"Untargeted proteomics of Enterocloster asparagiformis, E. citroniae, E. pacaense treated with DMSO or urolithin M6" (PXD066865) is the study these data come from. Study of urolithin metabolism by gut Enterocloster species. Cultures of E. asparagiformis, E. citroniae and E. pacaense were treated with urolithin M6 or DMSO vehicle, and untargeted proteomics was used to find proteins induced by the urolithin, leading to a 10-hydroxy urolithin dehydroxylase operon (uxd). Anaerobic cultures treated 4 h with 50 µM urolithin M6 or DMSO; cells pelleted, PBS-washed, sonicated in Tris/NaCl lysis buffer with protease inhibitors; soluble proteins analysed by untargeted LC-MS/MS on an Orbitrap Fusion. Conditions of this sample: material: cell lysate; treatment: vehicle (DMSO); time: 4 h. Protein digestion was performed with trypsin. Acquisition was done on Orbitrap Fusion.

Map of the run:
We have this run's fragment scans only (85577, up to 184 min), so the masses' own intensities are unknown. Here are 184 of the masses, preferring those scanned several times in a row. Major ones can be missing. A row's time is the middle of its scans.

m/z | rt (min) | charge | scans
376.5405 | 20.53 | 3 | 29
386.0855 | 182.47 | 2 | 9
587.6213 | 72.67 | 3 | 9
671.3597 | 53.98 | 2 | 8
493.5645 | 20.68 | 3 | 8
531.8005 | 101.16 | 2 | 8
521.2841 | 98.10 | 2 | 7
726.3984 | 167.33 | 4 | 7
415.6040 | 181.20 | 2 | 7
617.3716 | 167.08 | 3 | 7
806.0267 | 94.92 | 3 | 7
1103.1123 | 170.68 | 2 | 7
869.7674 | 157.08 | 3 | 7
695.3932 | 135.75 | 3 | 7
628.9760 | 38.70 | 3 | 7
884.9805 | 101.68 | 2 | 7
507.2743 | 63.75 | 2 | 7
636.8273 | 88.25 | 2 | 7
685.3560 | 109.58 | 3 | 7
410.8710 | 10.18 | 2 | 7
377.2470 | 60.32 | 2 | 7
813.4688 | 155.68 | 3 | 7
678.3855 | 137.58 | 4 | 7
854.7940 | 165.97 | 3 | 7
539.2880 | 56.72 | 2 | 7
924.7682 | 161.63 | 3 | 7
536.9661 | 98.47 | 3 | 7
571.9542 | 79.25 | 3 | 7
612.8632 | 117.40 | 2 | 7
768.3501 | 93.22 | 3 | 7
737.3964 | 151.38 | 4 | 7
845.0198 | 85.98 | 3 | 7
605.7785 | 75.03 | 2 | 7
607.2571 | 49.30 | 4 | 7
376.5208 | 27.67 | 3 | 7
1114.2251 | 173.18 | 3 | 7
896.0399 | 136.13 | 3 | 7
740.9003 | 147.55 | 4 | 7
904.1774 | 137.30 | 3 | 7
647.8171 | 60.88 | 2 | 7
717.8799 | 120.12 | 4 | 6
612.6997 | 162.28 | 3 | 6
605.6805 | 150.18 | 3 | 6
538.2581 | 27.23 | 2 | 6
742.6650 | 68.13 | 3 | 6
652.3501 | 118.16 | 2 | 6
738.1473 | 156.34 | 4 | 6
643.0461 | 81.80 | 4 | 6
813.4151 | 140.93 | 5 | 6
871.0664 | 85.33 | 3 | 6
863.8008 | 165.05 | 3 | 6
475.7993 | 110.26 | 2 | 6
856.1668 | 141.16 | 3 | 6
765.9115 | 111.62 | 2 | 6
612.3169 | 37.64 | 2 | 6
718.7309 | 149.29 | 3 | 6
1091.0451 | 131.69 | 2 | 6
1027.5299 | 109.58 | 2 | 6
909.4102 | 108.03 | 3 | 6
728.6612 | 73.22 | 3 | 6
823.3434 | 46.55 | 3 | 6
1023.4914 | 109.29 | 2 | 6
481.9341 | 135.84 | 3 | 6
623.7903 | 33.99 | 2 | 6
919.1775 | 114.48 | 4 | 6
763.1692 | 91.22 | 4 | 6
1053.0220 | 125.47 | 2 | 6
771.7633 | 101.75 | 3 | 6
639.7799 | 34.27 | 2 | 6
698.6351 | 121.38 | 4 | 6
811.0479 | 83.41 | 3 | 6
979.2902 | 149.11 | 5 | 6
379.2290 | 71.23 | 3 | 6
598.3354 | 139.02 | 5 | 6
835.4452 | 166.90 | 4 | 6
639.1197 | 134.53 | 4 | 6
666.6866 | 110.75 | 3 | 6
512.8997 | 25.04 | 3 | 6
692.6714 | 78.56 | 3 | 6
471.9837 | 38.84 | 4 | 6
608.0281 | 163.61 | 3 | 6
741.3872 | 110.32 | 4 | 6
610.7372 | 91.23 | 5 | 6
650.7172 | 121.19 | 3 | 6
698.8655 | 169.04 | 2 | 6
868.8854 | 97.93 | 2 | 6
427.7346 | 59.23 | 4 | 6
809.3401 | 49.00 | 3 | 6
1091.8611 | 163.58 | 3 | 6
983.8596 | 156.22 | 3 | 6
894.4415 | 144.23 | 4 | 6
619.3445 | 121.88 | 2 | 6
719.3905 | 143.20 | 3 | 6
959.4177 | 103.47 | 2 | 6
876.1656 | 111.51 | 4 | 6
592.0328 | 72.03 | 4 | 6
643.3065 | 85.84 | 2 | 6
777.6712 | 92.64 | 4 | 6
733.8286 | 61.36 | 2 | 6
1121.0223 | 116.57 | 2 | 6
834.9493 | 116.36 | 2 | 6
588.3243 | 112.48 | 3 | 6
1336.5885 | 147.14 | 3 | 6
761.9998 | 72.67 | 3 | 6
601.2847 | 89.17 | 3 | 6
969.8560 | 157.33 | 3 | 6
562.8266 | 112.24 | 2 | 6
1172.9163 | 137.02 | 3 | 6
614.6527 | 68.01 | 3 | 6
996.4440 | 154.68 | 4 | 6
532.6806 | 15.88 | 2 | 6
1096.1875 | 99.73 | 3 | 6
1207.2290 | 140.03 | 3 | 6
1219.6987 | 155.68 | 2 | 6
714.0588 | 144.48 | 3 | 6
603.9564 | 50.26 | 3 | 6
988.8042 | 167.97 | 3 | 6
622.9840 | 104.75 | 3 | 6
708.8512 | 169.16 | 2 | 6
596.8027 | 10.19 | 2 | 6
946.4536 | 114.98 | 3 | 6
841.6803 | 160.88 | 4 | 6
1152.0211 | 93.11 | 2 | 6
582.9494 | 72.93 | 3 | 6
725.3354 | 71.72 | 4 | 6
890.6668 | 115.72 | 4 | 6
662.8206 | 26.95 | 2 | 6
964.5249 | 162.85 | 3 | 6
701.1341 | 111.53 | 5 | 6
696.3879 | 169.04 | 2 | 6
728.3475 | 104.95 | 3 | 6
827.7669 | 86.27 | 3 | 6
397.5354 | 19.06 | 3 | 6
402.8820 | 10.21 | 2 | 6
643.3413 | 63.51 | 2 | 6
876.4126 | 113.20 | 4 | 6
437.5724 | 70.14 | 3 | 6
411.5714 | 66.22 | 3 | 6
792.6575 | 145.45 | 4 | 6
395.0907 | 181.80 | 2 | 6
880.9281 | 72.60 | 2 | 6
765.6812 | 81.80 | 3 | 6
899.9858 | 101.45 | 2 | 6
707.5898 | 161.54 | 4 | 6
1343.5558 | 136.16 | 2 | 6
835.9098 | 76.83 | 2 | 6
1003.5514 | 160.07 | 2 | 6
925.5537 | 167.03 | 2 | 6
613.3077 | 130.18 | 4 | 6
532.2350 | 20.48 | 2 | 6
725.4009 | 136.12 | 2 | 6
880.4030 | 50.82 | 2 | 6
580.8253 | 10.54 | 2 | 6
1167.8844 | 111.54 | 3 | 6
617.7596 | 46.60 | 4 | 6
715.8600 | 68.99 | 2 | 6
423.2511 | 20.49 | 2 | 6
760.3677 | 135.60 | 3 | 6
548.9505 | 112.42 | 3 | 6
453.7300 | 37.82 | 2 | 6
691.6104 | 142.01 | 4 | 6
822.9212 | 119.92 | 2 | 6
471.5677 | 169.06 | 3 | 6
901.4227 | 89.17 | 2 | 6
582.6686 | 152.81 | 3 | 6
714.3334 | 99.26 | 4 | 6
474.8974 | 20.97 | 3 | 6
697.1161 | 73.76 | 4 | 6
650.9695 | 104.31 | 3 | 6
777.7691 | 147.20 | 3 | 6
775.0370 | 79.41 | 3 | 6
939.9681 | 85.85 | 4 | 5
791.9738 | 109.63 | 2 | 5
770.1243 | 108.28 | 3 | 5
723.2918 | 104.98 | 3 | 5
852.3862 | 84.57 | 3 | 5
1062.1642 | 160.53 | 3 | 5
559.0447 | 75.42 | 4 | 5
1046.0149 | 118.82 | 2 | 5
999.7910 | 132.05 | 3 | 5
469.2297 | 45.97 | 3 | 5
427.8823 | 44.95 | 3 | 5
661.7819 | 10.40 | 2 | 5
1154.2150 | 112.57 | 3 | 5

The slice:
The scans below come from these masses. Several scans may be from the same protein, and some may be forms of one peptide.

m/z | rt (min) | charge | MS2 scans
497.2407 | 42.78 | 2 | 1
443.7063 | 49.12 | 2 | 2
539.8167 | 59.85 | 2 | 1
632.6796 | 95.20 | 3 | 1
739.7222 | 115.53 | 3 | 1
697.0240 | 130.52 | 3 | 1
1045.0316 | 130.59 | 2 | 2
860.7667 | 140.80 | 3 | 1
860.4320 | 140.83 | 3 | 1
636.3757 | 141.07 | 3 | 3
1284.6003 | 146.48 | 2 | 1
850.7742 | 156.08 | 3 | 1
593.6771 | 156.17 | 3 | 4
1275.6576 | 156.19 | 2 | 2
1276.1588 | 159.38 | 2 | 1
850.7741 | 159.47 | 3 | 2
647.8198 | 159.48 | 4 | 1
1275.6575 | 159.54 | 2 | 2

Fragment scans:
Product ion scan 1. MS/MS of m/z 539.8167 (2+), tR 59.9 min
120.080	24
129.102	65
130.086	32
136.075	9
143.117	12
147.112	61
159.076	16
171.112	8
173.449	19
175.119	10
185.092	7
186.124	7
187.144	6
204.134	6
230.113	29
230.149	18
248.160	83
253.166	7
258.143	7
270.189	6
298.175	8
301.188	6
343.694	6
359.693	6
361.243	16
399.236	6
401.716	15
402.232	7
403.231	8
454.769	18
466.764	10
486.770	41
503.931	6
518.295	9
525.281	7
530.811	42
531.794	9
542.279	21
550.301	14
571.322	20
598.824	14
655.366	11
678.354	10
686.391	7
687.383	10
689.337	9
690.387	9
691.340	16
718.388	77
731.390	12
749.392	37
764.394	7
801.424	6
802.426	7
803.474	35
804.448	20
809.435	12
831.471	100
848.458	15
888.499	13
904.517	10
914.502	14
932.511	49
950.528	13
Fragment ions: 147.112 -> y1; 248.160 -> y2; 361.243 -> y3; 809.435 -> y7; 270.189 -> b2; 399.236 -> b3; 571.322 -> b5; 718.388 -> b6; 359.693 -> b6++; 831.471 -> b7; 932.511 -> b8; 466.764 -> b8++; 129.102 -> y1-H2O; 130.086 -> y1-NH3; 230.149 -> y2-H2O; 253.166 -> b2-NH3; 914.502 -> b8-H2O; 690.387 -> a6; 803.474 -> a7; 904.517 -> a8; 530.811 -> precursor-H2O++; 120.080 -> Imm-F
Assignment: LRETAFLTK
Confidence: confident
Other possibilities: none in contention
Source protein: DNA gyrase subunit B (gyrB, A0A3E2V1N9, Enterocloster citroniae)

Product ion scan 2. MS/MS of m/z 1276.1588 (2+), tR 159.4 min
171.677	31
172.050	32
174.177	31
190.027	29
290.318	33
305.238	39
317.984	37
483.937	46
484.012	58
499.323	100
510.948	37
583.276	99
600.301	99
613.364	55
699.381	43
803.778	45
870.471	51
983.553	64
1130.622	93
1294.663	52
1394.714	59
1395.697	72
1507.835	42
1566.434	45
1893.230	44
Fragment ions: 499.323 -> y5; 613.364 -> y6; 870.471 -> y8; 983.553 -> y9; 1130.622 -> y10; 1394.714 -> y12; 1507.835 -> y13; 600.301 -> b6; 699.381 -> b7; 583.276 -> b6-NH3
Assignment: SAVDNIVSEQLTYFLEQNPAIAK picked at isotope +1
Confidence: fairly confident
Other possibilities: none in contention
Source protein: a variant or close relative of DNA gyrase subunit B (gyrB, A0A3E2V1N9, Enterocloster citroniae)

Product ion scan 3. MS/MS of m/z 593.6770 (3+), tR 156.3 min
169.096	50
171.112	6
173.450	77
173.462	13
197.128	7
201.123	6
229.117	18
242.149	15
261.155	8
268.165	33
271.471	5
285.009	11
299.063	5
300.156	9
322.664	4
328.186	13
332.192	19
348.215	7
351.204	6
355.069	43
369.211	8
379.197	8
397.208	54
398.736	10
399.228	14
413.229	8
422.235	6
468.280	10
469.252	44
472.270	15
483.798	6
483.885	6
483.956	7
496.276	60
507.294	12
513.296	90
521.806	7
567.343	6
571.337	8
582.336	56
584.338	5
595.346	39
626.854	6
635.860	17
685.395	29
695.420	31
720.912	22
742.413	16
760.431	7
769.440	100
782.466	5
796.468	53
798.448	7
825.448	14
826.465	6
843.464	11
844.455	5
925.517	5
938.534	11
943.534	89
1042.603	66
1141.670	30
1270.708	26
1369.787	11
Fragment ions: 261.155 -> y3; 332.192 -> y4; 469.252 -> y5; 582.336 -> y6; 695.420 -> y7; 348.215 -> y7++; 796.468 -> y8; 398.736 -> y8++; 943.534 -> y9; 472.270 -> y9++; 1042.603 -> y10; 521.806 -> y10++; 1141.670 -> y11; 571.337 -> y11++; 1270.708 -> y12; 635.860 -> y12++; 1369.787 -> y13; 685.395 -> y13++; 720.912 -> y14++; 769.440 -> y15++; 242.149 -> b3; 925.517 -> y9-H2O; 513.296 -> y10-NH3++; 626.854 -> y12-H2O++; 760.431 -> y15-H2O++; 169.096 -> internal PA; 171.112 -> internal GL; 201.123 -> internal VE-CO; 229.117 -> internal VE; 268.165 -> internal GLP; 300.156 -> internal AVE; 328.186 -> internal VEV; 397.208 -> internal PAVE; 496.276 -> internal PAVEV; 595.346 -> internal PAVEVV
Assignment: AGLPAVEVVFTILHAGGK
Confidence: confident
Other possibilities: none in contention
Source protein: DNA gyrase subunit B (gyrB, A0A3E2V1N9, Enterocloster citroniae)

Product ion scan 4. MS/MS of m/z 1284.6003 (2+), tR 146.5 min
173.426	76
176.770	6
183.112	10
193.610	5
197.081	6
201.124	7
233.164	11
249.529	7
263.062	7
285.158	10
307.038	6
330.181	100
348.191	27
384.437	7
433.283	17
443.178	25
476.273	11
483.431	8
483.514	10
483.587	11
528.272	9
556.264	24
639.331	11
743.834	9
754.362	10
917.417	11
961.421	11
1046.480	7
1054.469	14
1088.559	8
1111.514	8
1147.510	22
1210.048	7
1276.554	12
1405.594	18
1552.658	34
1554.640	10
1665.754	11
Fragment ions: 476.273 -> y4; 639.331 -> y5; 754.362 -> y6; 917.417 -> y7; 1046.480 -> y8; 1147.510 -> y9; 1276.554 -> y10; 1405.594 -> y11; 1552.658 -> y12; 1665.754 -> y13; 1054.469 -> y17++; 201.124 -> b2; 348.191 -> b3; 183.112 -> b2-H2O; 330.181 -> b3-H2O; 443.178 -> internal PDTE; 556.264 -> internal PDTEI
Assignment: VTFLPDTEIFEETEYDYDTLK
Confidence: confident
Other possibilities: none in contention
Source protein: DNA gyrase subunit B (gyrB, A0A3E2V1N9, Enterocloster citroniae)

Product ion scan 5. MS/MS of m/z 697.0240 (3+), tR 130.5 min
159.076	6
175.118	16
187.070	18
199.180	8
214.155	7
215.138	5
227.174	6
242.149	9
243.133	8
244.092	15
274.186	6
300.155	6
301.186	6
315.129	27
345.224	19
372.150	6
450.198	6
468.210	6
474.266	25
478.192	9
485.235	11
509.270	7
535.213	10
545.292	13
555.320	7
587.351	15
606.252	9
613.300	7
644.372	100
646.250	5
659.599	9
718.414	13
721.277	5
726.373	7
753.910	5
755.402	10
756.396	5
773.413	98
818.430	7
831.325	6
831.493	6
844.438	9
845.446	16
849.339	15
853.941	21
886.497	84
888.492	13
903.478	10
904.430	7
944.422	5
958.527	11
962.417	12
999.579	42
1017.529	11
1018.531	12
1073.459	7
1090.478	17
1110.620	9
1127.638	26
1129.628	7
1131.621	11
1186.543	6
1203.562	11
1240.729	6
Fragment ions: 175.118 -> y1; 274.186 -> y2; 345.224 -> y3; 474.266 -> y4; 587.351 -> y5; 644.372 -> y6; 773.413 -> y7; 886.497 -> y8; 999.579 -> y9; 1127.638 -> y10; 1240.729 -> y11; 187.070 -> b2; 315.129 -> b3; 478.192 -> b4; 535.213 -> b5; 606.252 -> b6; 721.277 -> b7; 849.339 -> b8; 962.417 -> b9; 1090.478 -> b10; 1203.562 -> b11; 755.402 -> y7-H2O; 1110.620 -> y10-NH3; 555.320 -> y10-H2O++; 831.325 -> b8-H2O; 1073.459 -> b10-NH3; 1186.543 -> b11-NH3; 159.076 -> a2; 450.198 -> a4; 199.180 -> internal IL-CO; 214.155 -> internal QI-CO; 215.138 -> internal LE-CO; 227.174 -> internal IL; 242.149 -> internal QI; 243.133 -> internal LE; 244.092 -> internal DQ; 300.155 -> internal LEG; 372.150 -> internal GADQ; 485.235 -> internal DQIQ
Assignment: GEQYGADQIQILEGLEAVR
Confidence: confident
Other possibilities: none in contention
Source protein: DNA gyrase subunit B (gyrB, A0A3E2V1N9, Enterocloster citroniae)

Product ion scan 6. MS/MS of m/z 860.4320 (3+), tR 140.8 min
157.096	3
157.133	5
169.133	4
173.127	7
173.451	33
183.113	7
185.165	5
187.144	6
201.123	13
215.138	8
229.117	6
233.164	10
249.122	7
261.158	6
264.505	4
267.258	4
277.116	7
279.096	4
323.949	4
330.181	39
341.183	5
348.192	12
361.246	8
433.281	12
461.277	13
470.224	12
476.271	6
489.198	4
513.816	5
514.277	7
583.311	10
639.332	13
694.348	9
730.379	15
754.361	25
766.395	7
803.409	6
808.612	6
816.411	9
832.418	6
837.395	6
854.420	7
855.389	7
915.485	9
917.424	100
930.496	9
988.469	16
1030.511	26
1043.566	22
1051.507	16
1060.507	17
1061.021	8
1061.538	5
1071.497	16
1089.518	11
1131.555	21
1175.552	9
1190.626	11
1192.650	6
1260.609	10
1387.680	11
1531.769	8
Fragment ions: 361.246 -> y3; 476.271 -> y4; 639.332 -> y5; 754.361 -> y6; 917.424 -> y7; 1030.511 -> y8; 1131.555 -> y9; 1260.609 -> y10; 201.123 -> b2; 348.192 -> b3; 461.277 -> b4; 930.496 -> b8; 1043.566 -> b9; 1190.626 -> b10; 816.411 -> y13-H2O++; 1051.507 -> y17-NH3++; 183.113 -> b2-H2O; 330.181 -> b3-H2O; 1531.769 -> b13-H2O; 766.395 -> b13-H2O++; 173.127 -> a2; 433.281 -> a4; 854.420 -> precursor-H2O+++; 187.144 -> internal TI-CO; 215.138 -> internal TI; 233.164 -> internal FL-CO; 249.122 -> internal TF; 261.158 -> internal FL; 277.116 -> internal FE; 279.096 -> internal YD; 341.183 -> internal PDK; 470.224 -> internal PDKE; 583.311 -> internal PDKEI; 730.379 -> internal PDKEIF
Assignment: VTFLPDKEIFEETIYDYDTLK
Confidence: confident
Other possibilities: none in contention
Source protein: a variant or close relative of DNA gyrase subunit B (gyrB, A0A3E2V1N9, Enterocloster citroniae)

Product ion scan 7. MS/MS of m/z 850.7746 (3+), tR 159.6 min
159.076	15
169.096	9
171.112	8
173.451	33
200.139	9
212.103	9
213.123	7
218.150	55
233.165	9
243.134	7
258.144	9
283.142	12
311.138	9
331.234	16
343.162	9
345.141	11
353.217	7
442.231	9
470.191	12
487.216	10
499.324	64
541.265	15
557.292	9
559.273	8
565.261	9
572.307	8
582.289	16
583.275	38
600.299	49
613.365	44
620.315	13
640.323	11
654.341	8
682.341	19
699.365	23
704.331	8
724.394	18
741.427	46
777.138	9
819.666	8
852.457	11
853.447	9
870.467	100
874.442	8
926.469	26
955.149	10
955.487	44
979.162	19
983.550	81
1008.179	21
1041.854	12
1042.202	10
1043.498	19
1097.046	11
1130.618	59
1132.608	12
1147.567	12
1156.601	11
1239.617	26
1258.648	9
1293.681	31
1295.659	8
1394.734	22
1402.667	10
Fragment ions: 218.150 -> y2; 331.234 -> y3; 499.324 -> y5; 613.365 -> y6; 741.427 -> y7; 870.467 -> y8; 983.550 -> y9; 1130.618 -> y10; 1293.681 -> y11; 1394.734 -> y12; 926.469 -> y16++; 159.076 -> b2; 258.144 -> b3; 487.216 -> b5; 600.299 -> b6; 699.365 -> b7; 1043.498 -> b10; 200.139 -> y2-H2O; 724.394 -> y7-NH3; 852.457 -> y8-H2O; 853.447 -> y8-NH3; 874.442 -> y15-NH3++; 470.191 -> b5-NH3; 582.289 -> b6-H2O; 583.275 -> b6-NH3; 682.341 -> b7-NH3; 1239.617 -> b12-H2O; 572.307 -> a6; 169.096 -> internal PA; 171.112 -> internal AV; 212.103 -> internal NP; 243.134 -> internal LE; 283.142 -> internal NPA; 311.138 -> internal YF; 343.162 -> internal DNI; 345.141 -> internal SEQ; 353.217 -> internal PAIA; 442.231 -> internal VDNI
Assignment: SAVDNIVSEQLTYFLEQNPAIAK
Confidence: confident
Other possibilities: none in contention
Source protein: a variant or close relative of DNA gyrase subunit B (gyrB, A0A3E2V1N9, Enterocloster citroniae)

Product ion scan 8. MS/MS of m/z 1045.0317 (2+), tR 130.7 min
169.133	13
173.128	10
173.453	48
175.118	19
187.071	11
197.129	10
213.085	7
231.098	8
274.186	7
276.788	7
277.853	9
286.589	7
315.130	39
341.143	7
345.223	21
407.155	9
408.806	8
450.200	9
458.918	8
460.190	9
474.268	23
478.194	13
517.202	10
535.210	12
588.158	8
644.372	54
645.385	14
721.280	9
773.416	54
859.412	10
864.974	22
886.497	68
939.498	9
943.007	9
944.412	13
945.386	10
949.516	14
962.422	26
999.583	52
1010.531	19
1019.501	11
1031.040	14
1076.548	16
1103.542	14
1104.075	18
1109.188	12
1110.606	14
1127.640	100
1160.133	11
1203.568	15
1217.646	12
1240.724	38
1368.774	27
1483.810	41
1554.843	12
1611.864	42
Same neutral mass as scan 5, in a different charge state and at about the same time. Recurring here: that scan's y3, y4, y6, y7, y8, y9, y10 and y11.
Fragment ions: 175.118 -> y1; 274.186 -> y2; 345.223 -> y3; 474.268 -> y4; 644.372 -> y6; 773.416 -> y7; 886.497 -> y8; 999.583 -> y9; 1127.640 -> y10; 1240.724 -> y11; 1368.774 -> y12; 1483.810 -> y13; 1554.843 -> y14; 1611.864 -> y15; 187.071 -> b2; 315.130 -> b3; 478.194 -> b4; 535.210 -> b5; 721.280 -> b7; 962.422 -> b9; 1203.568 -> b11; 1110.606 -> y10-NH3; 517.202 -> b5-H2O; 944.412 -> b9-H2O; 945.386 -> b9-NH3; 450.200 -> a4; 407.155 -> internal YGAD
Assignment: GEQYGADQIQILEGLEAVR
Confidence: confident
Other possibilities: none in contention
Source protein: DNA gyrase subunit B (gyrB, A0A3E2V1N9, Enterocloster citroniae)

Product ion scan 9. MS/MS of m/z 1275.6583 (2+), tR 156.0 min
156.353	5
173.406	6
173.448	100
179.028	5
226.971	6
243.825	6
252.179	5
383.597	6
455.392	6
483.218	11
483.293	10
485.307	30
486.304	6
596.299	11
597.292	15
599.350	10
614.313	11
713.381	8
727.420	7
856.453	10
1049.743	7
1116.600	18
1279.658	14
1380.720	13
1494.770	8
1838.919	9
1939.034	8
Fragment ions: 485.307 -> y5; 599.350 -> y6; 856.453 -> y8; 1116.600 -> y10; 1279.658 -> y11; 1380.720 -> y12; 614.313 -> b6; 713.381 -> b7; 483.218 -> b5-H2O; 596.299 -> b6-H2O; 597.292 -> b6-NH3
Assignment: TAVDNIVSEQLTYFLEQNPGIAK
Confidence: fairly confident
Other possibilities: none in contention
Source protein: DNA gyrase subunit B (gyrB, A0A3E2V1N9, Enterocloster citroniae)

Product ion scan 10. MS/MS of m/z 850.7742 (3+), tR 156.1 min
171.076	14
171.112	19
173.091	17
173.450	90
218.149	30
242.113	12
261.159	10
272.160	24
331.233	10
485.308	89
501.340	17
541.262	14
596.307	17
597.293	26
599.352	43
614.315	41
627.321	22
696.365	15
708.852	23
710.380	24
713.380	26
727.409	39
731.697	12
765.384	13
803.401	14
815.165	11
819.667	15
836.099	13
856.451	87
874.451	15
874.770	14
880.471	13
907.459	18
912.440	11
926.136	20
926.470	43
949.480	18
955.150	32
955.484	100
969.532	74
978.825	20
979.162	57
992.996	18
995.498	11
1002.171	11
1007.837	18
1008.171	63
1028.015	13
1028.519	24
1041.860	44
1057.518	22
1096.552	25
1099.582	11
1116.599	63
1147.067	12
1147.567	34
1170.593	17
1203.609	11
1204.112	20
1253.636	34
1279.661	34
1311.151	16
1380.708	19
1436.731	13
The same neutral mass as scan 9, at another charge and at about the same time. Shared peaks include that scan's b6, b7, y5, y6, y8, y10, y11 and y12.
Fragment ions: 218.149 -> y2; 331.233 -> y3; 485.308 -> y5; 599.352 -> y6; 727.409 -> y7; 856.451 -> y8; 969.532 -> y9; 1116.599 -> y10; 1279.661 -> y11; 1380.708 -> y12; 173.091 -> b2; 272.160 -> b3; 614.315 -> b6; 713.380 -> b7; 1057.518 -> b10; 1170.593 -> b11; 710.380 -> y7-NH3; 1099.582 -> y10-NH3; 596.307 -> b6-H2O; 597.293 -> b6-NH3; 696.365 -> b7-NH3; 912.440 -> b9-NH3; 1253.636 -> b12-H2O; 171.112 -> internal AV; 261.159 -> internal FL
Assignment: TAVDNIVSEQLTYFLEQNPGIAK
Confidence: confident
Other possibilities: none in contention
Source protein: DNA gyrase subunit B (gyrB, A0A3E2V1N9, Enterocloster citroniae)

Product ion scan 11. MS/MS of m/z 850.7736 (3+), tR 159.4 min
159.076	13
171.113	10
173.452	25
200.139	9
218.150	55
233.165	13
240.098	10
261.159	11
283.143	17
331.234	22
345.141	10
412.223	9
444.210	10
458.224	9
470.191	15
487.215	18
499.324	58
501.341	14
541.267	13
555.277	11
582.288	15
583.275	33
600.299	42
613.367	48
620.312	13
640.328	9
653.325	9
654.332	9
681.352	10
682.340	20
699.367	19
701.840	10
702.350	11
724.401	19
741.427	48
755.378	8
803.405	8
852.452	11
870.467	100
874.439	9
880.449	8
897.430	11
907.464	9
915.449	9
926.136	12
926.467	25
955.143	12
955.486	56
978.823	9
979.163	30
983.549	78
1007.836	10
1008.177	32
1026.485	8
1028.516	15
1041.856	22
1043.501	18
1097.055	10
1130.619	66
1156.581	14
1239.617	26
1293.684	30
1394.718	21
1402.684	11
Same precursor as scan 7 and at about the same time. Shared peaks include scan 7's y3, y5, y6, y7, y8, y9, y10 and y11.
Fragment ions: 218.150 -> y2; 331.234 -> y3; 499.324 -> y5; 613.367 -> y6; 741.427 -> y7; 870.467 -> y8; 983.549 -> y9; 1130.619 -> y10; 1293.684 -> y11; 159.076 -> b2; 487.215 -> b5; 600.299 -> b6; 699.367 -> b7; 915.449 -> b9; 1043.501 -> b10; 1156.581 -> b11; 200.139 -> y2-H2O; 724.401 -> y7-NH3; 852.452 -> y8-H2O; 470.191 -> b5-NH3; 582.288 -> b6-H2O; 583.275 -> b6-NH3; 681.352 -> b7-H2O; 682.340 -> b7-NH3; 897.430 -> b9-H2O; 1239.617 -> b12-H2O; 1402.684 -> b13-H2O; 171.113 -> internal AV; 233.165 -> internal FL-CO; 261.159 -> internal FL; 345.141 -> internal SEQ; 444.210 -> internal VSEQ; 458.224 -> internal SEQL
Assignment: SAVDNIVSEQLTYFLEQNPAIAK
Confidence: confident
Other possibilities: none in contention
Source protein: a variant or close relative of DNA gyrase subunit B (gyrB, A0A3E2V1N9, Enterocloster citroniae)

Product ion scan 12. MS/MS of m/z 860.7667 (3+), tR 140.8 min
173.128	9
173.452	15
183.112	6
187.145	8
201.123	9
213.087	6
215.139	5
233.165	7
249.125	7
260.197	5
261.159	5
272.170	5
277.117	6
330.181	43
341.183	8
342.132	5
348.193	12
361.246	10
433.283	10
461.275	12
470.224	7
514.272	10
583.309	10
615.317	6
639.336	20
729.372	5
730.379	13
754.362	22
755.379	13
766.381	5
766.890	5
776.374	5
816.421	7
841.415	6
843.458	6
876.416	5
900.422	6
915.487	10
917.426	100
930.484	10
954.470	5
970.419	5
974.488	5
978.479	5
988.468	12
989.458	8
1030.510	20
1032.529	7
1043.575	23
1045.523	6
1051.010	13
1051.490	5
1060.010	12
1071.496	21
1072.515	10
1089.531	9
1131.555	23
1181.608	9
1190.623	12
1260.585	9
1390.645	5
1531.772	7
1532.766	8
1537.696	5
Fragment ions: 260.197 -> y2; 361.246 -> y3; 639.336 -> y5; 754.362 -> y6; 917.426 -> y7; 1030.510 -> y8; 1131.555 -> y9; 1260.585 -> y10; 1060.010 -> y17++; 201.123 -> b2; 348.193 -> b3; 461.275 -> b4; 930.484 -> b8; 1043.575 -> b9; 1051.010 -> y17-H2O++; 1051.490 -> y17-NH3++; 183.112 -> b2-H2O; 330.181 -> b3-H2O; 1531.772 -> b13-H2O; 1532.766 -> b13-NH3; 766.381 -> b13-H2O++; 173.128 -> a2; 433.283 -> a4; 187.145 -> internal TI-CO; 213.087 -> internal PD; 215.139 -> internal TI; 233.165 -> internal FL-CO; 249.125 -> internal TF; 261.159 -> internal FL; 277.117 -> internal FE; 341.183 -> internal PDK; 470.224 -> internal PDKE; 583.309 -> internal PDKEI; 730.379 -> internal PDKEIF
Assignment: VTFLPDKEIFEETIYDYDTLK picked at isotope +1
Confidence: confident
Other possibilities: none in contention
Source protein: a variant or close relative of DNA gyrase subunit B (gyrB, A0A3E2V1N9, Enterocloster citroniae)

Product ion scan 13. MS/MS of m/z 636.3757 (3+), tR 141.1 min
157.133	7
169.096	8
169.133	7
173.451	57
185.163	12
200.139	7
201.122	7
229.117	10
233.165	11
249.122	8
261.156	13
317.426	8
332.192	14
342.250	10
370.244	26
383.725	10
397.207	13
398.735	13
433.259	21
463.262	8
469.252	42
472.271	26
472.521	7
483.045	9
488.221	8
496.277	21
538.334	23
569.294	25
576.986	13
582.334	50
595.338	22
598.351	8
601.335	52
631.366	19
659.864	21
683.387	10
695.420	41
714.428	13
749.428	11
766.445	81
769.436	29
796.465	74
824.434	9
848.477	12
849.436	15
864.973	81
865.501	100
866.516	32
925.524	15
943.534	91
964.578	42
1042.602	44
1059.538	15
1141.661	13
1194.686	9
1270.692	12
Against scan 3, the neutral mass is about 128.10 Da heavier. The peaks in common include scan 3's y7, y8, y8++, y9, y9++, y10, y11 and y15++. Shifted by that mass: that scan's b3 to 370.244 (b4 here).
Fragment ions: 261.156 -> y3; 332.192 -> y4; 469.252 -> y5; 582.334 -> y6; 695.420 -> y7; 796.465 -> y8; 398.735 -> y8++; 943.534 -> y9; 472.271 -> y9++; 1042.602 -> y10; 1141.661 -> y11; 769.436 -> y15++; 200.139 -> b2; 370.244 -> b4; 538.334 -> b6; 766.445 -> b8; 383.725 -> b8++; 865.501 -> b9; 433.259 -> b9++; 964.578 -> b10; 925.524 -> y9-H2O; 463.262 -> y9-H2O++; 848.477 -> b9-NH3; 1194.686 -> b12-H2O; 342.250 -> a4; 169.096 -> internal PA; 201.122 -> internal VE-CO; 229.117 -> internal VE; 249.122 -> internal FT; 397.207 -> internal PAVE; 496.277 -> internal PAVEV
Assignment: KAGLPAVEVVFTILHAGGK
Confidence: confident
Other possibilities: none in contention
Source protein: DNA gyrase subunit B (gyrB, A0A3E2V1N9, Enterocloster citroniae)

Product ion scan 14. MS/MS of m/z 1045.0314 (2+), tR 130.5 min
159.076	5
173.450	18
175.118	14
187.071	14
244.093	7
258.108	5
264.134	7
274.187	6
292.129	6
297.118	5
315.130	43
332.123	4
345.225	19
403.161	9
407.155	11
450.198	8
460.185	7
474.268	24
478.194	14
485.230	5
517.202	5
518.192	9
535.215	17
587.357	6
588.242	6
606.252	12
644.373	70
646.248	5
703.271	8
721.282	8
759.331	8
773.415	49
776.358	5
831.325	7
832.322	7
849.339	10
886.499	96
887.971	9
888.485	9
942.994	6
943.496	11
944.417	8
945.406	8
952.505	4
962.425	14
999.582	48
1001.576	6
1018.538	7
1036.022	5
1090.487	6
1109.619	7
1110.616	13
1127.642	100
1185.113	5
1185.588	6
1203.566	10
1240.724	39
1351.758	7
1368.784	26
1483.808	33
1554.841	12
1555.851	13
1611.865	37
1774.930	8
The same precursor as scan 8 and at about the same time. Recurring here: scan 8's y8, y9, y10, y11, y12, y13, y14 and y15.
Fragment ions: 175.118 -> y1; 274.187 -> y2; 345.225 -> y3; 474.268 -> y4; 587.357 -> y5; 644.373 -> y6; 773.415 -> y7; 886.499 -> y8; 999.582 -> y9; 1127.642 -> y10; 1240.724 -> y11; 1368.784 -> y12; 1483.808 -> y13; 1554.841 -> y14; 1611.865 -> y15; 1774.930 -> y16; 887.971 -> y16++; 187.071 -> b2; 315.130 -> b3; 478.194 -> b4; 535.215 -> b5; 606.252 -> b6; 721.282 -> b7; 849.339 -> b8; 962.425 -> b9; 1090.487 -> b10; 1203.566 -> b11; 1110.616 -> y10-NH3; 1351.758 -> y12-NH3; 942.994 -> y17-H2O++; 297.118 -> b3-H2O; 460.185 -> b4-H2O; 517.202 -> b5-H2O; 518.192 -> b5-NH3; 588.242 -> b6-H2O; 703.271 -> b7-H2O; 831.325 -> b8-H2O; 944.417 -> b9-H2O; 159.076 -> a2; 450.198 -> a4; 1036.022 -> precursor-H2O++; 244.093 -> internal DQ; 258.108 -> internal EQ; 264.134 -> internal QY-CO; 292.129 -> internal QY; 407.155 -> internal YGAD; 832.322 -> b8-H2O iso1; 943.496 -> y17-H2O++ iso1; 1555.851 -> y14 iso1
Assignment: GEQYGADQIQILEGLEAVR
Confidence: confident
Other possibilities: none in contention
Source protein: DNA gyrase subunit B (gyrB, A0A3E2V1N9, Enterocloster citroniae)

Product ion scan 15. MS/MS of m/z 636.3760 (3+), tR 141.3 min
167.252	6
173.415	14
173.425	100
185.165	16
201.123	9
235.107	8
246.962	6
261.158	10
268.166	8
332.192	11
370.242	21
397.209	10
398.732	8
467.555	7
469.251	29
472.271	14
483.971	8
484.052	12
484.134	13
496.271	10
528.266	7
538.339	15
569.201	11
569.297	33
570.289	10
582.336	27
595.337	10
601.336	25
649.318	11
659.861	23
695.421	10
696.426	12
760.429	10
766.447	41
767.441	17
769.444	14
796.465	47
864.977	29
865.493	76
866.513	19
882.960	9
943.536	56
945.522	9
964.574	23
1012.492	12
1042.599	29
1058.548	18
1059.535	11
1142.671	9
Same precursor as scan 13 and at about the same time. Shared peaks include that scan's y6, y7, y8, y8++, y9, y9++, y10 and y15++.
Fragment ions: 261.158 -> y3; 332.192 -> y4; 469.251 -> y5; 582.336 -> y6; 695.421 -> y7; 796.465 -> y8; 398.732 -> y8++; 943.536 -> y9; 472.271 -> y9++; 1042.599 -> y10; 769.444 -> y15++; 370.242 -> b4; 538.339 -> b6; 766.447 -> b8; 964.574 -> b10; 760.429 -> y15-H2O++; 268.166 -> internal GLP; 397.209 -> internal PAVE
Assignment: KAGLPAVEVVFTILHAGGK
Confidence: confident
Other possibilities: none in contention
Source protein: DNA gyrase subunit B (gyrB, A0A3E2V1N9, Enterocloster citroniae)

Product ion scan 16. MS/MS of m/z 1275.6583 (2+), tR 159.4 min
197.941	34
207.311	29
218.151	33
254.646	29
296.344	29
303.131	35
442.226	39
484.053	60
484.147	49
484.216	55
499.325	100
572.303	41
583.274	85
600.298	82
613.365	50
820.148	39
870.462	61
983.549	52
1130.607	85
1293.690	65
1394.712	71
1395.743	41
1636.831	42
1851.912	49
Same neutral mass as scan 7, in a different charge state and at about the same time. The peaks in common include scan 7's y2, y5, y6, y8, y9, y10, y11 and y12.
Fragment ions: 218.151 -> y2; 499.325 -> y5; 613.365 -> y6; 870.462 -> y8; 983.549 -> y9; 1130.607 -> y10; 1293.690 -> y11; 1394.712 -> y12; 1851.912 -> y16; 600.298 -> b6; 583.274 -> b6-NH3; 572.303 -> a6; 442.226 -> internal VDNI
Assignment: SAVDNIVSEQLTYFLEQNPAIAK
Confidence: fairly confident
Other possibilities: none in contention
Source protein: a variant or close relative of DNA gyrase subunit B (gyrB, A0A3E2V1N9, Enterocloster citroniae)

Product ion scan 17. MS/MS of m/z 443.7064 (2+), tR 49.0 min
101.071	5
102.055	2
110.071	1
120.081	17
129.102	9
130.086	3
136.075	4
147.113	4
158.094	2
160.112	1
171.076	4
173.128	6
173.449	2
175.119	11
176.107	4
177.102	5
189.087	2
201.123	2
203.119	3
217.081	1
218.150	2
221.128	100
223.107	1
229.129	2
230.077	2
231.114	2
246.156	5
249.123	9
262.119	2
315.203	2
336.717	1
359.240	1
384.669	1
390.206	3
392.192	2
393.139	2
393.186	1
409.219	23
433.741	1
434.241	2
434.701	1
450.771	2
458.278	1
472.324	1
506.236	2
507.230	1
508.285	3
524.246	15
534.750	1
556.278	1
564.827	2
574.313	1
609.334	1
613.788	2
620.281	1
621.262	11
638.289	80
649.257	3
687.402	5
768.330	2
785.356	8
Fragment ions: 175.119 -> y1; 246.156 -> y2; 409.219 -> y3; 524.246 -> y4; 638.289 -> y5; 785.356 -> y6; 393.186 -> y6++; 249.123 -> b2; 158.094 -> y1-NH3; 229.129 -> y2-NH3; 392.192 -> y3-NH3; 506.236 -> y4-H2O; 620.281 -> y5-H2O; 621.262 -> y5-NH3; 768.330 -> y6-NH3; 384.669 -> y6-NH3++; 231.114 -> b2-H2O; 221.128 -> a2; 434.701 -> precursor-H2O++; 230.077 -> internal ND; 262.119 -> internal FN; 393.139 -> internal NDY; 120.081 -> Imm-F; 136.075 -> Imm-Y
Assignment: TFNDYAR
Confidence: confident
Other possibilities: none in contention
Source protein: DNA gyrase subunit B (gyrB, A0A3E2V1N9, Enterocloster citroniae)

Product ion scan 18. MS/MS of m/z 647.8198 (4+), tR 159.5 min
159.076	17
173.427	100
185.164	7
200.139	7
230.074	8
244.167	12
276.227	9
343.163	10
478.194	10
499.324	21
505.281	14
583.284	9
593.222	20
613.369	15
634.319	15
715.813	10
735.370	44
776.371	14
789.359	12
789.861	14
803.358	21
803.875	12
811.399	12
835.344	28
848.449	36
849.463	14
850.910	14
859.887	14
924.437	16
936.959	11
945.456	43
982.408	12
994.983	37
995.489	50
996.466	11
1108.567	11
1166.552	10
Fragment ions: 499.324 -> y5; 613.369 -> y6; 945.456 -> y16++; 994.983 -> y17++; 1108.567 -> y19++; 159.076 -> b2; 200.139 -> y2-H2O; 583.284 -> b6-NH3; 343.163 -> internal DNI; 995.489 -> y17++ iso1
Assignment: SAVDNIVSEQLTYFLEQNPAIAK, carrying a calcium ion in place of two protons (+37.947 Da) at an undetermined site
Confidence: tentative
Other possibilities: none in contention
Source protein: a variant or close relative of DNA gyrase subunit B (gyrB, A0A3E2V1N9, Enterocloster citroniae), if the peptide is right

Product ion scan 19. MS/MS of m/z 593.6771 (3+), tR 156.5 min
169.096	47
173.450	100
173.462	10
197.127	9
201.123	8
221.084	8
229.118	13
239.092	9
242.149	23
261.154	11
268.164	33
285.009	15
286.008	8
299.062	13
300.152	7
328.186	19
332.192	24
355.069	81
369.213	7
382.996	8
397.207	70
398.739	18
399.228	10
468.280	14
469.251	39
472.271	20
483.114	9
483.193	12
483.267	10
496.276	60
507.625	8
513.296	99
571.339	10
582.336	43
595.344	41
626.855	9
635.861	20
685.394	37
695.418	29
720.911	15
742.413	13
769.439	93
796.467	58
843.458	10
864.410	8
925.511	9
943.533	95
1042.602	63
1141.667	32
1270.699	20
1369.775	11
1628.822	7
Same precursor as scan 3 and at about the same time. Recurring here: scan 3's y10, y11, y11++, y12++, y13, y13++, y14++ and y15++.
Fragment ions: 261.154 -> y3; 332.192 -> y4; 469.251 -> y5; 582.336 -> y6; 695.418 -> y7; 796.467 -> y8; 398.739 -> y8++; 943.533 -> y9; 472.271 -> y9++; 1042.602 -> y10; 1141.667 -> y11; 571.339 -> y11++; 635.861 -> y12++; 1369.775 -> y13; 685.394 -> y13++; 720.911 -> y14++; 769.439 -> y15++; 242.149 -> b3; 513.296 -> y10-NH3++; 626.855 -> y12-H2O++; 169.096 -> internal PA; 201.123 -> internal VE-CO; 229.118 -> internal VE; 268.164 -> internal GLP; 328.186 -> internal VEV; 397.207 -> internal PAVE; 496.276 -> internal PAVEV; 595.344 -> internal PAVEVV
Assignment: AGLPAVEVVFTILHAGGK
Confidence: confident
Other possibilities: none in contention
Source protein: DNA gyrase subunit B (gyrB, A0A3E2V1N9, Enterocloster citroniae)

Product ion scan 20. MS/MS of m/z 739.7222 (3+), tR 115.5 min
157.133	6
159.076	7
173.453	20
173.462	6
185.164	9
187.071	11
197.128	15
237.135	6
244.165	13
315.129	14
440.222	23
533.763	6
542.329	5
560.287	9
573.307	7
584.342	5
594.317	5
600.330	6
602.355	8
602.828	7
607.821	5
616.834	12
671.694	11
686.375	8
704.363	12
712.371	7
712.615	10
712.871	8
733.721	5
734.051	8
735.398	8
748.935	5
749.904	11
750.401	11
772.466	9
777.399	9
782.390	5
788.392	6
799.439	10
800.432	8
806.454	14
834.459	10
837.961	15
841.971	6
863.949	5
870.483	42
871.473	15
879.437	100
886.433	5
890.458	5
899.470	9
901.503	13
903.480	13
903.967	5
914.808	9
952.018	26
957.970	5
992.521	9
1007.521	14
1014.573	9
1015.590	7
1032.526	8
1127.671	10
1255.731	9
Compared with scan 5, this peptide measures about 128.09 Da heavier. Shared peaks include scan 5's b2 and b3. Moved by the same mass: scan 5's y4 to 602.355 (y5 here), y6 to 772.466 (y7 here), y7 to 901.503 (y8 here), y9 to 1127.671 (y10 here), y10 to 1255.731 (y11 here).
Fragment ions: 602.355 -> y5; 772.466 -> y7; 901.503 -> y8; 1127.671 -> y10; 1255.731 -> y11; 748.935 -> y13++; 806.454 -> y14++; 841.971 -> y15++; 870.483 -> y16++; 952.018 -> y17++; 187.071 -> b2; 315.129 -> b3; 584.342 -> y5-H2O; 1007.521 -> y18-NH3++; 159.076 -> a2; 733.721 -> precursor-H2O+++; 734.051 -> precursor-NH3+++
Assignment: GEQYGADQIQILEGLEAVRK
Confidence: confident
Other possibilities: none in contention
Source protein: DNA gyrase subunit B (gyrB, A0A3E2V1N9, Enterocloster citroniae)

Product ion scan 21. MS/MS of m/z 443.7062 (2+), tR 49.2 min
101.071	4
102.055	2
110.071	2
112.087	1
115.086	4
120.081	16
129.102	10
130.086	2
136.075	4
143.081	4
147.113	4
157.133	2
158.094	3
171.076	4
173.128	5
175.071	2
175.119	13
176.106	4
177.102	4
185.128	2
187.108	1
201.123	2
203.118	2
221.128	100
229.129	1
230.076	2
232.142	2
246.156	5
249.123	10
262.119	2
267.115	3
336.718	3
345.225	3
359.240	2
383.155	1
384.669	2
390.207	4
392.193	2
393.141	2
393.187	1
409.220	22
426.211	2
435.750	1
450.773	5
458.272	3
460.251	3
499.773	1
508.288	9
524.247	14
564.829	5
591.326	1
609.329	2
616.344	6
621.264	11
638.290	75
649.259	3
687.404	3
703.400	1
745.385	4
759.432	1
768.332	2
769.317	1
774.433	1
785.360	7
Same precursor as scan 17 and at about the same time. Shared peaks include scan 17's b2, y1, y2, y3, y4, y5, y6 and y6++.
Fragment ions: 175.119 -> y1; 246.156 -> y2; 409.220 -> y3; 524.247 -> y4; 638.290 -> y5; 785.360 -> y6; 393.187 -> y6++; 249.123 -> b2; 158.094 -> y1-NH3; 229.129 -> y2-NH3; 392.193 -> y3-NH3; 621.264 -> y5-NH3; 768.332 -> y6-NH3; 384.669 -> y6-NH3++; 221.128 -> a2; 230.076 -> internal ND; 262.119 -> internal FN; 393.141 -> internal NDY; 112.087 -> Imm-R-NH3; 120.081 -> Imm-F; 136.075 -> Imm-Y
Assignment: TFNDYAR
Confidence: confident
Other possibilities: none in contention
Source protein: DNA gyrase subunit B (gyrB, A0A3E2V1N9, Enterocloster citroniae)

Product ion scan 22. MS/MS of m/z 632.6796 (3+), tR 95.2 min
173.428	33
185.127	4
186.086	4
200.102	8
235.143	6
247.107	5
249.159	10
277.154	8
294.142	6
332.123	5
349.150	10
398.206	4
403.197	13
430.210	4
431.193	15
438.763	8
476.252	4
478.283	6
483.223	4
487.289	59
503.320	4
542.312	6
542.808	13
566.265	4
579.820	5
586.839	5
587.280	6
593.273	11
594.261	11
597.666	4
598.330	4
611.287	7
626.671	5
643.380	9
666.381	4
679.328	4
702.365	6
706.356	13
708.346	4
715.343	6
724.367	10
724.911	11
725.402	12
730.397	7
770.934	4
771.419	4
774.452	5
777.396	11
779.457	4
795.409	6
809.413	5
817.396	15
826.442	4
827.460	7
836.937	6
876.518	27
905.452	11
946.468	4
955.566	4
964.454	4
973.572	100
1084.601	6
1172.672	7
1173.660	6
Fragment ions: 503.320 -> y4; 666.381 -> y5; 779.457 -> y6; 876.518 -> y7; 438.763 -> y7++; 973.572 -> y8; 487.289 -> y8++; 1172.672 -> y10; 586.839 -> y10++; 643.380 -> y11++; 724.911 -> y12++; 774.452 -> y13++; 186.086 -> b2; 349.150 -> b3; 611.287 -> b5; 724.367 -> b6; 795.409 -> b7; 955.566 -> y8-H2O; 478.283 -> y8-H2O++; 1084.601 -> y9-NH3; 542.312 -> y9-H2O++; 542.808 -> y9-NH3++; 332.123 -> b3-NH3; 430.210 -> b4-H2O; 431.193 -> b4-NH3; 593.273 -> b5-H2O; 594.261 -> b5-NH3; 706.356 -> b6-H2O; 777.396 -> b7-H2O; 905.452 -> b8-H2O; 626.671 -> precursor-H2O+++; 185.127 -> internal LA; 200.102 -> internal AQ; 249.159 -> internal YL-CO; 277.154 -> internal YL; 476.252 -> internal YLAQ; 483.223 -> internal GYVY
Assignment: QGYVYLAQPPLYKVEK
Confidence: confident
Other possibilities: none in contention
Source protein: a variant or close relative of DNA gyrase subunit B (gyrB, A0A3E2V1N9, Enterocloster citroniae)

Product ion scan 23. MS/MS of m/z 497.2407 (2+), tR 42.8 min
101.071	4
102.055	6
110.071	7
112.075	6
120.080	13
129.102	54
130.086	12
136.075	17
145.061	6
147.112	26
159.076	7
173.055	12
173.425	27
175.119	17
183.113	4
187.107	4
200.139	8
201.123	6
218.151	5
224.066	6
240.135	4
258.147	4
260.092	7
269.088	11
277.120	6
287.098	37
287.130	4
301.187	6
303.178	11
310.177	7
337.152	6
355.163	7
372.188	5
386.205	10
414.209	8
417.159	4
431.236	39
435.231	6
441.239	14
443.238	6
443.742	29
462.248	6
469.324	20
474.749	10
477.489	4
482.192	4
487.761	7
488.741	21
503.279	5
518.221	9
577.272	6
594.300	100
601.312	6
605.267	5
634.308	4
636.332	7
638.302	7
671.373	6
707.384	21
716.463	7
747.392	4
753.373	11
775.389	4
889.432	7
Fragment ions: 175.119 -> y1; 303.178 -> y2; 431.236 -> y3; 594.300 -> y4; 707.384 -> y5; 173.055 -> b2; 287.098 -> b3; 414.209 -> y3-NH3; 577.272 -> y4-NH3; 269.088 -> b3-H2O; 145.061 -> a2; 101.071 -> Imm-Q; 136.075 -> Imm-Y
Assignment: DGNIYQQR
Confidence: confident
Other possibilities: none in contention
Source protein: DNA gyrase subunit B (gyrB, A0A3E2V1N9, Enterocloster citroniae)

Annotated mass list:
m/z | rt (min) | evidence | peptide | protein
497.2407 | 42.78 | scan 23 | DGNIYQQR | gyrB
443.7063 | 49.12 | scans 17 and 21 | TFNDYAR | gyrB
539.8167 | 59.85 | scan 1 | LRETAFLTK | gyrB
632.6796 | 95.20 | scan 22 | QGYVYLAQPPLYKVEK | a variant or close relative of gyrB
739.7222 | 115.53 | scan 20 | GEQYGADQIQILEGLEAVRK | gyrB
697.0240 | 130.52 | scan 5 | GEQYGADQIQILEGLEAVR | gyrB
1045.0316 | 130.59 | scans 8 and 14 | GEQYGADQIQILEGLEAVR | gyrB
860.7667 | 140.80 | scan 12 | VTFLPDKEIFEETIYDYDTLK picked at isotope +1 | a variant or close relative of gyrB
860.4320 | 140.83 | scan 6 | VTFLPDKEIFEETIYDYDTLK | a variant or close relative of gyrB
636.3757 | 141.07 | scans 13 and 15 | KAGLPAVEVVFTILHAGGK | gyrB
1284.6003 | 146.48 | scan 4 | VTFLPDTEIFEETEYDYDTLK | gyrB
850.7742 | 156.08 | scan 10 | TAVDNIVSEQLTYFLEQNPGIAK | gyrB
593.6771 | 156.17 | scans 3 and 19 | AGLPAVEVVFTILHAGGK | gyrB
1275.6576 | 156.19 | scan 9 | TAVDNIVSEQLTYFLEQNPGIAK | gyrB
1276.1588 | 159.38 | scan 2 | SAVDNIVSEQLTYFLEQNPAIAK picked at isotope +1 | a variant or close relative of gyrB
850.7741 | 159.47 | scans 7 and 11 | SAVDNIVSEQLTYFLEQNPAIAK | a variant or close relative of gyrB
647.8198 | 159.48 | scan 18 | SAVDNIVSEQLTYFLEQNPAIAK with a calcium ion in place of two protons (+37.947 Da); the site is not settled (only a guess) | a variant or close relative of gyrB, if the peptide is right
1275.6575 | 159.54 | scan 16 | SAVDNIVSEQLTYFLEQNPAIAK | a variant or close relative of gyrB

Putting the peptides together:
- Scans 1, 2, 3, 4, 5, 6, 7, 8, 9, 10, 11, 12, 13, 14, 15, 16, 17, 19, 20, 21, 22 and 23: 12 peptides of DNA gyrase subunit B (gyrB, A0A3E2V1N9, Enterocloster citroniae) or of its close relatives. Scan 18 may belong here too.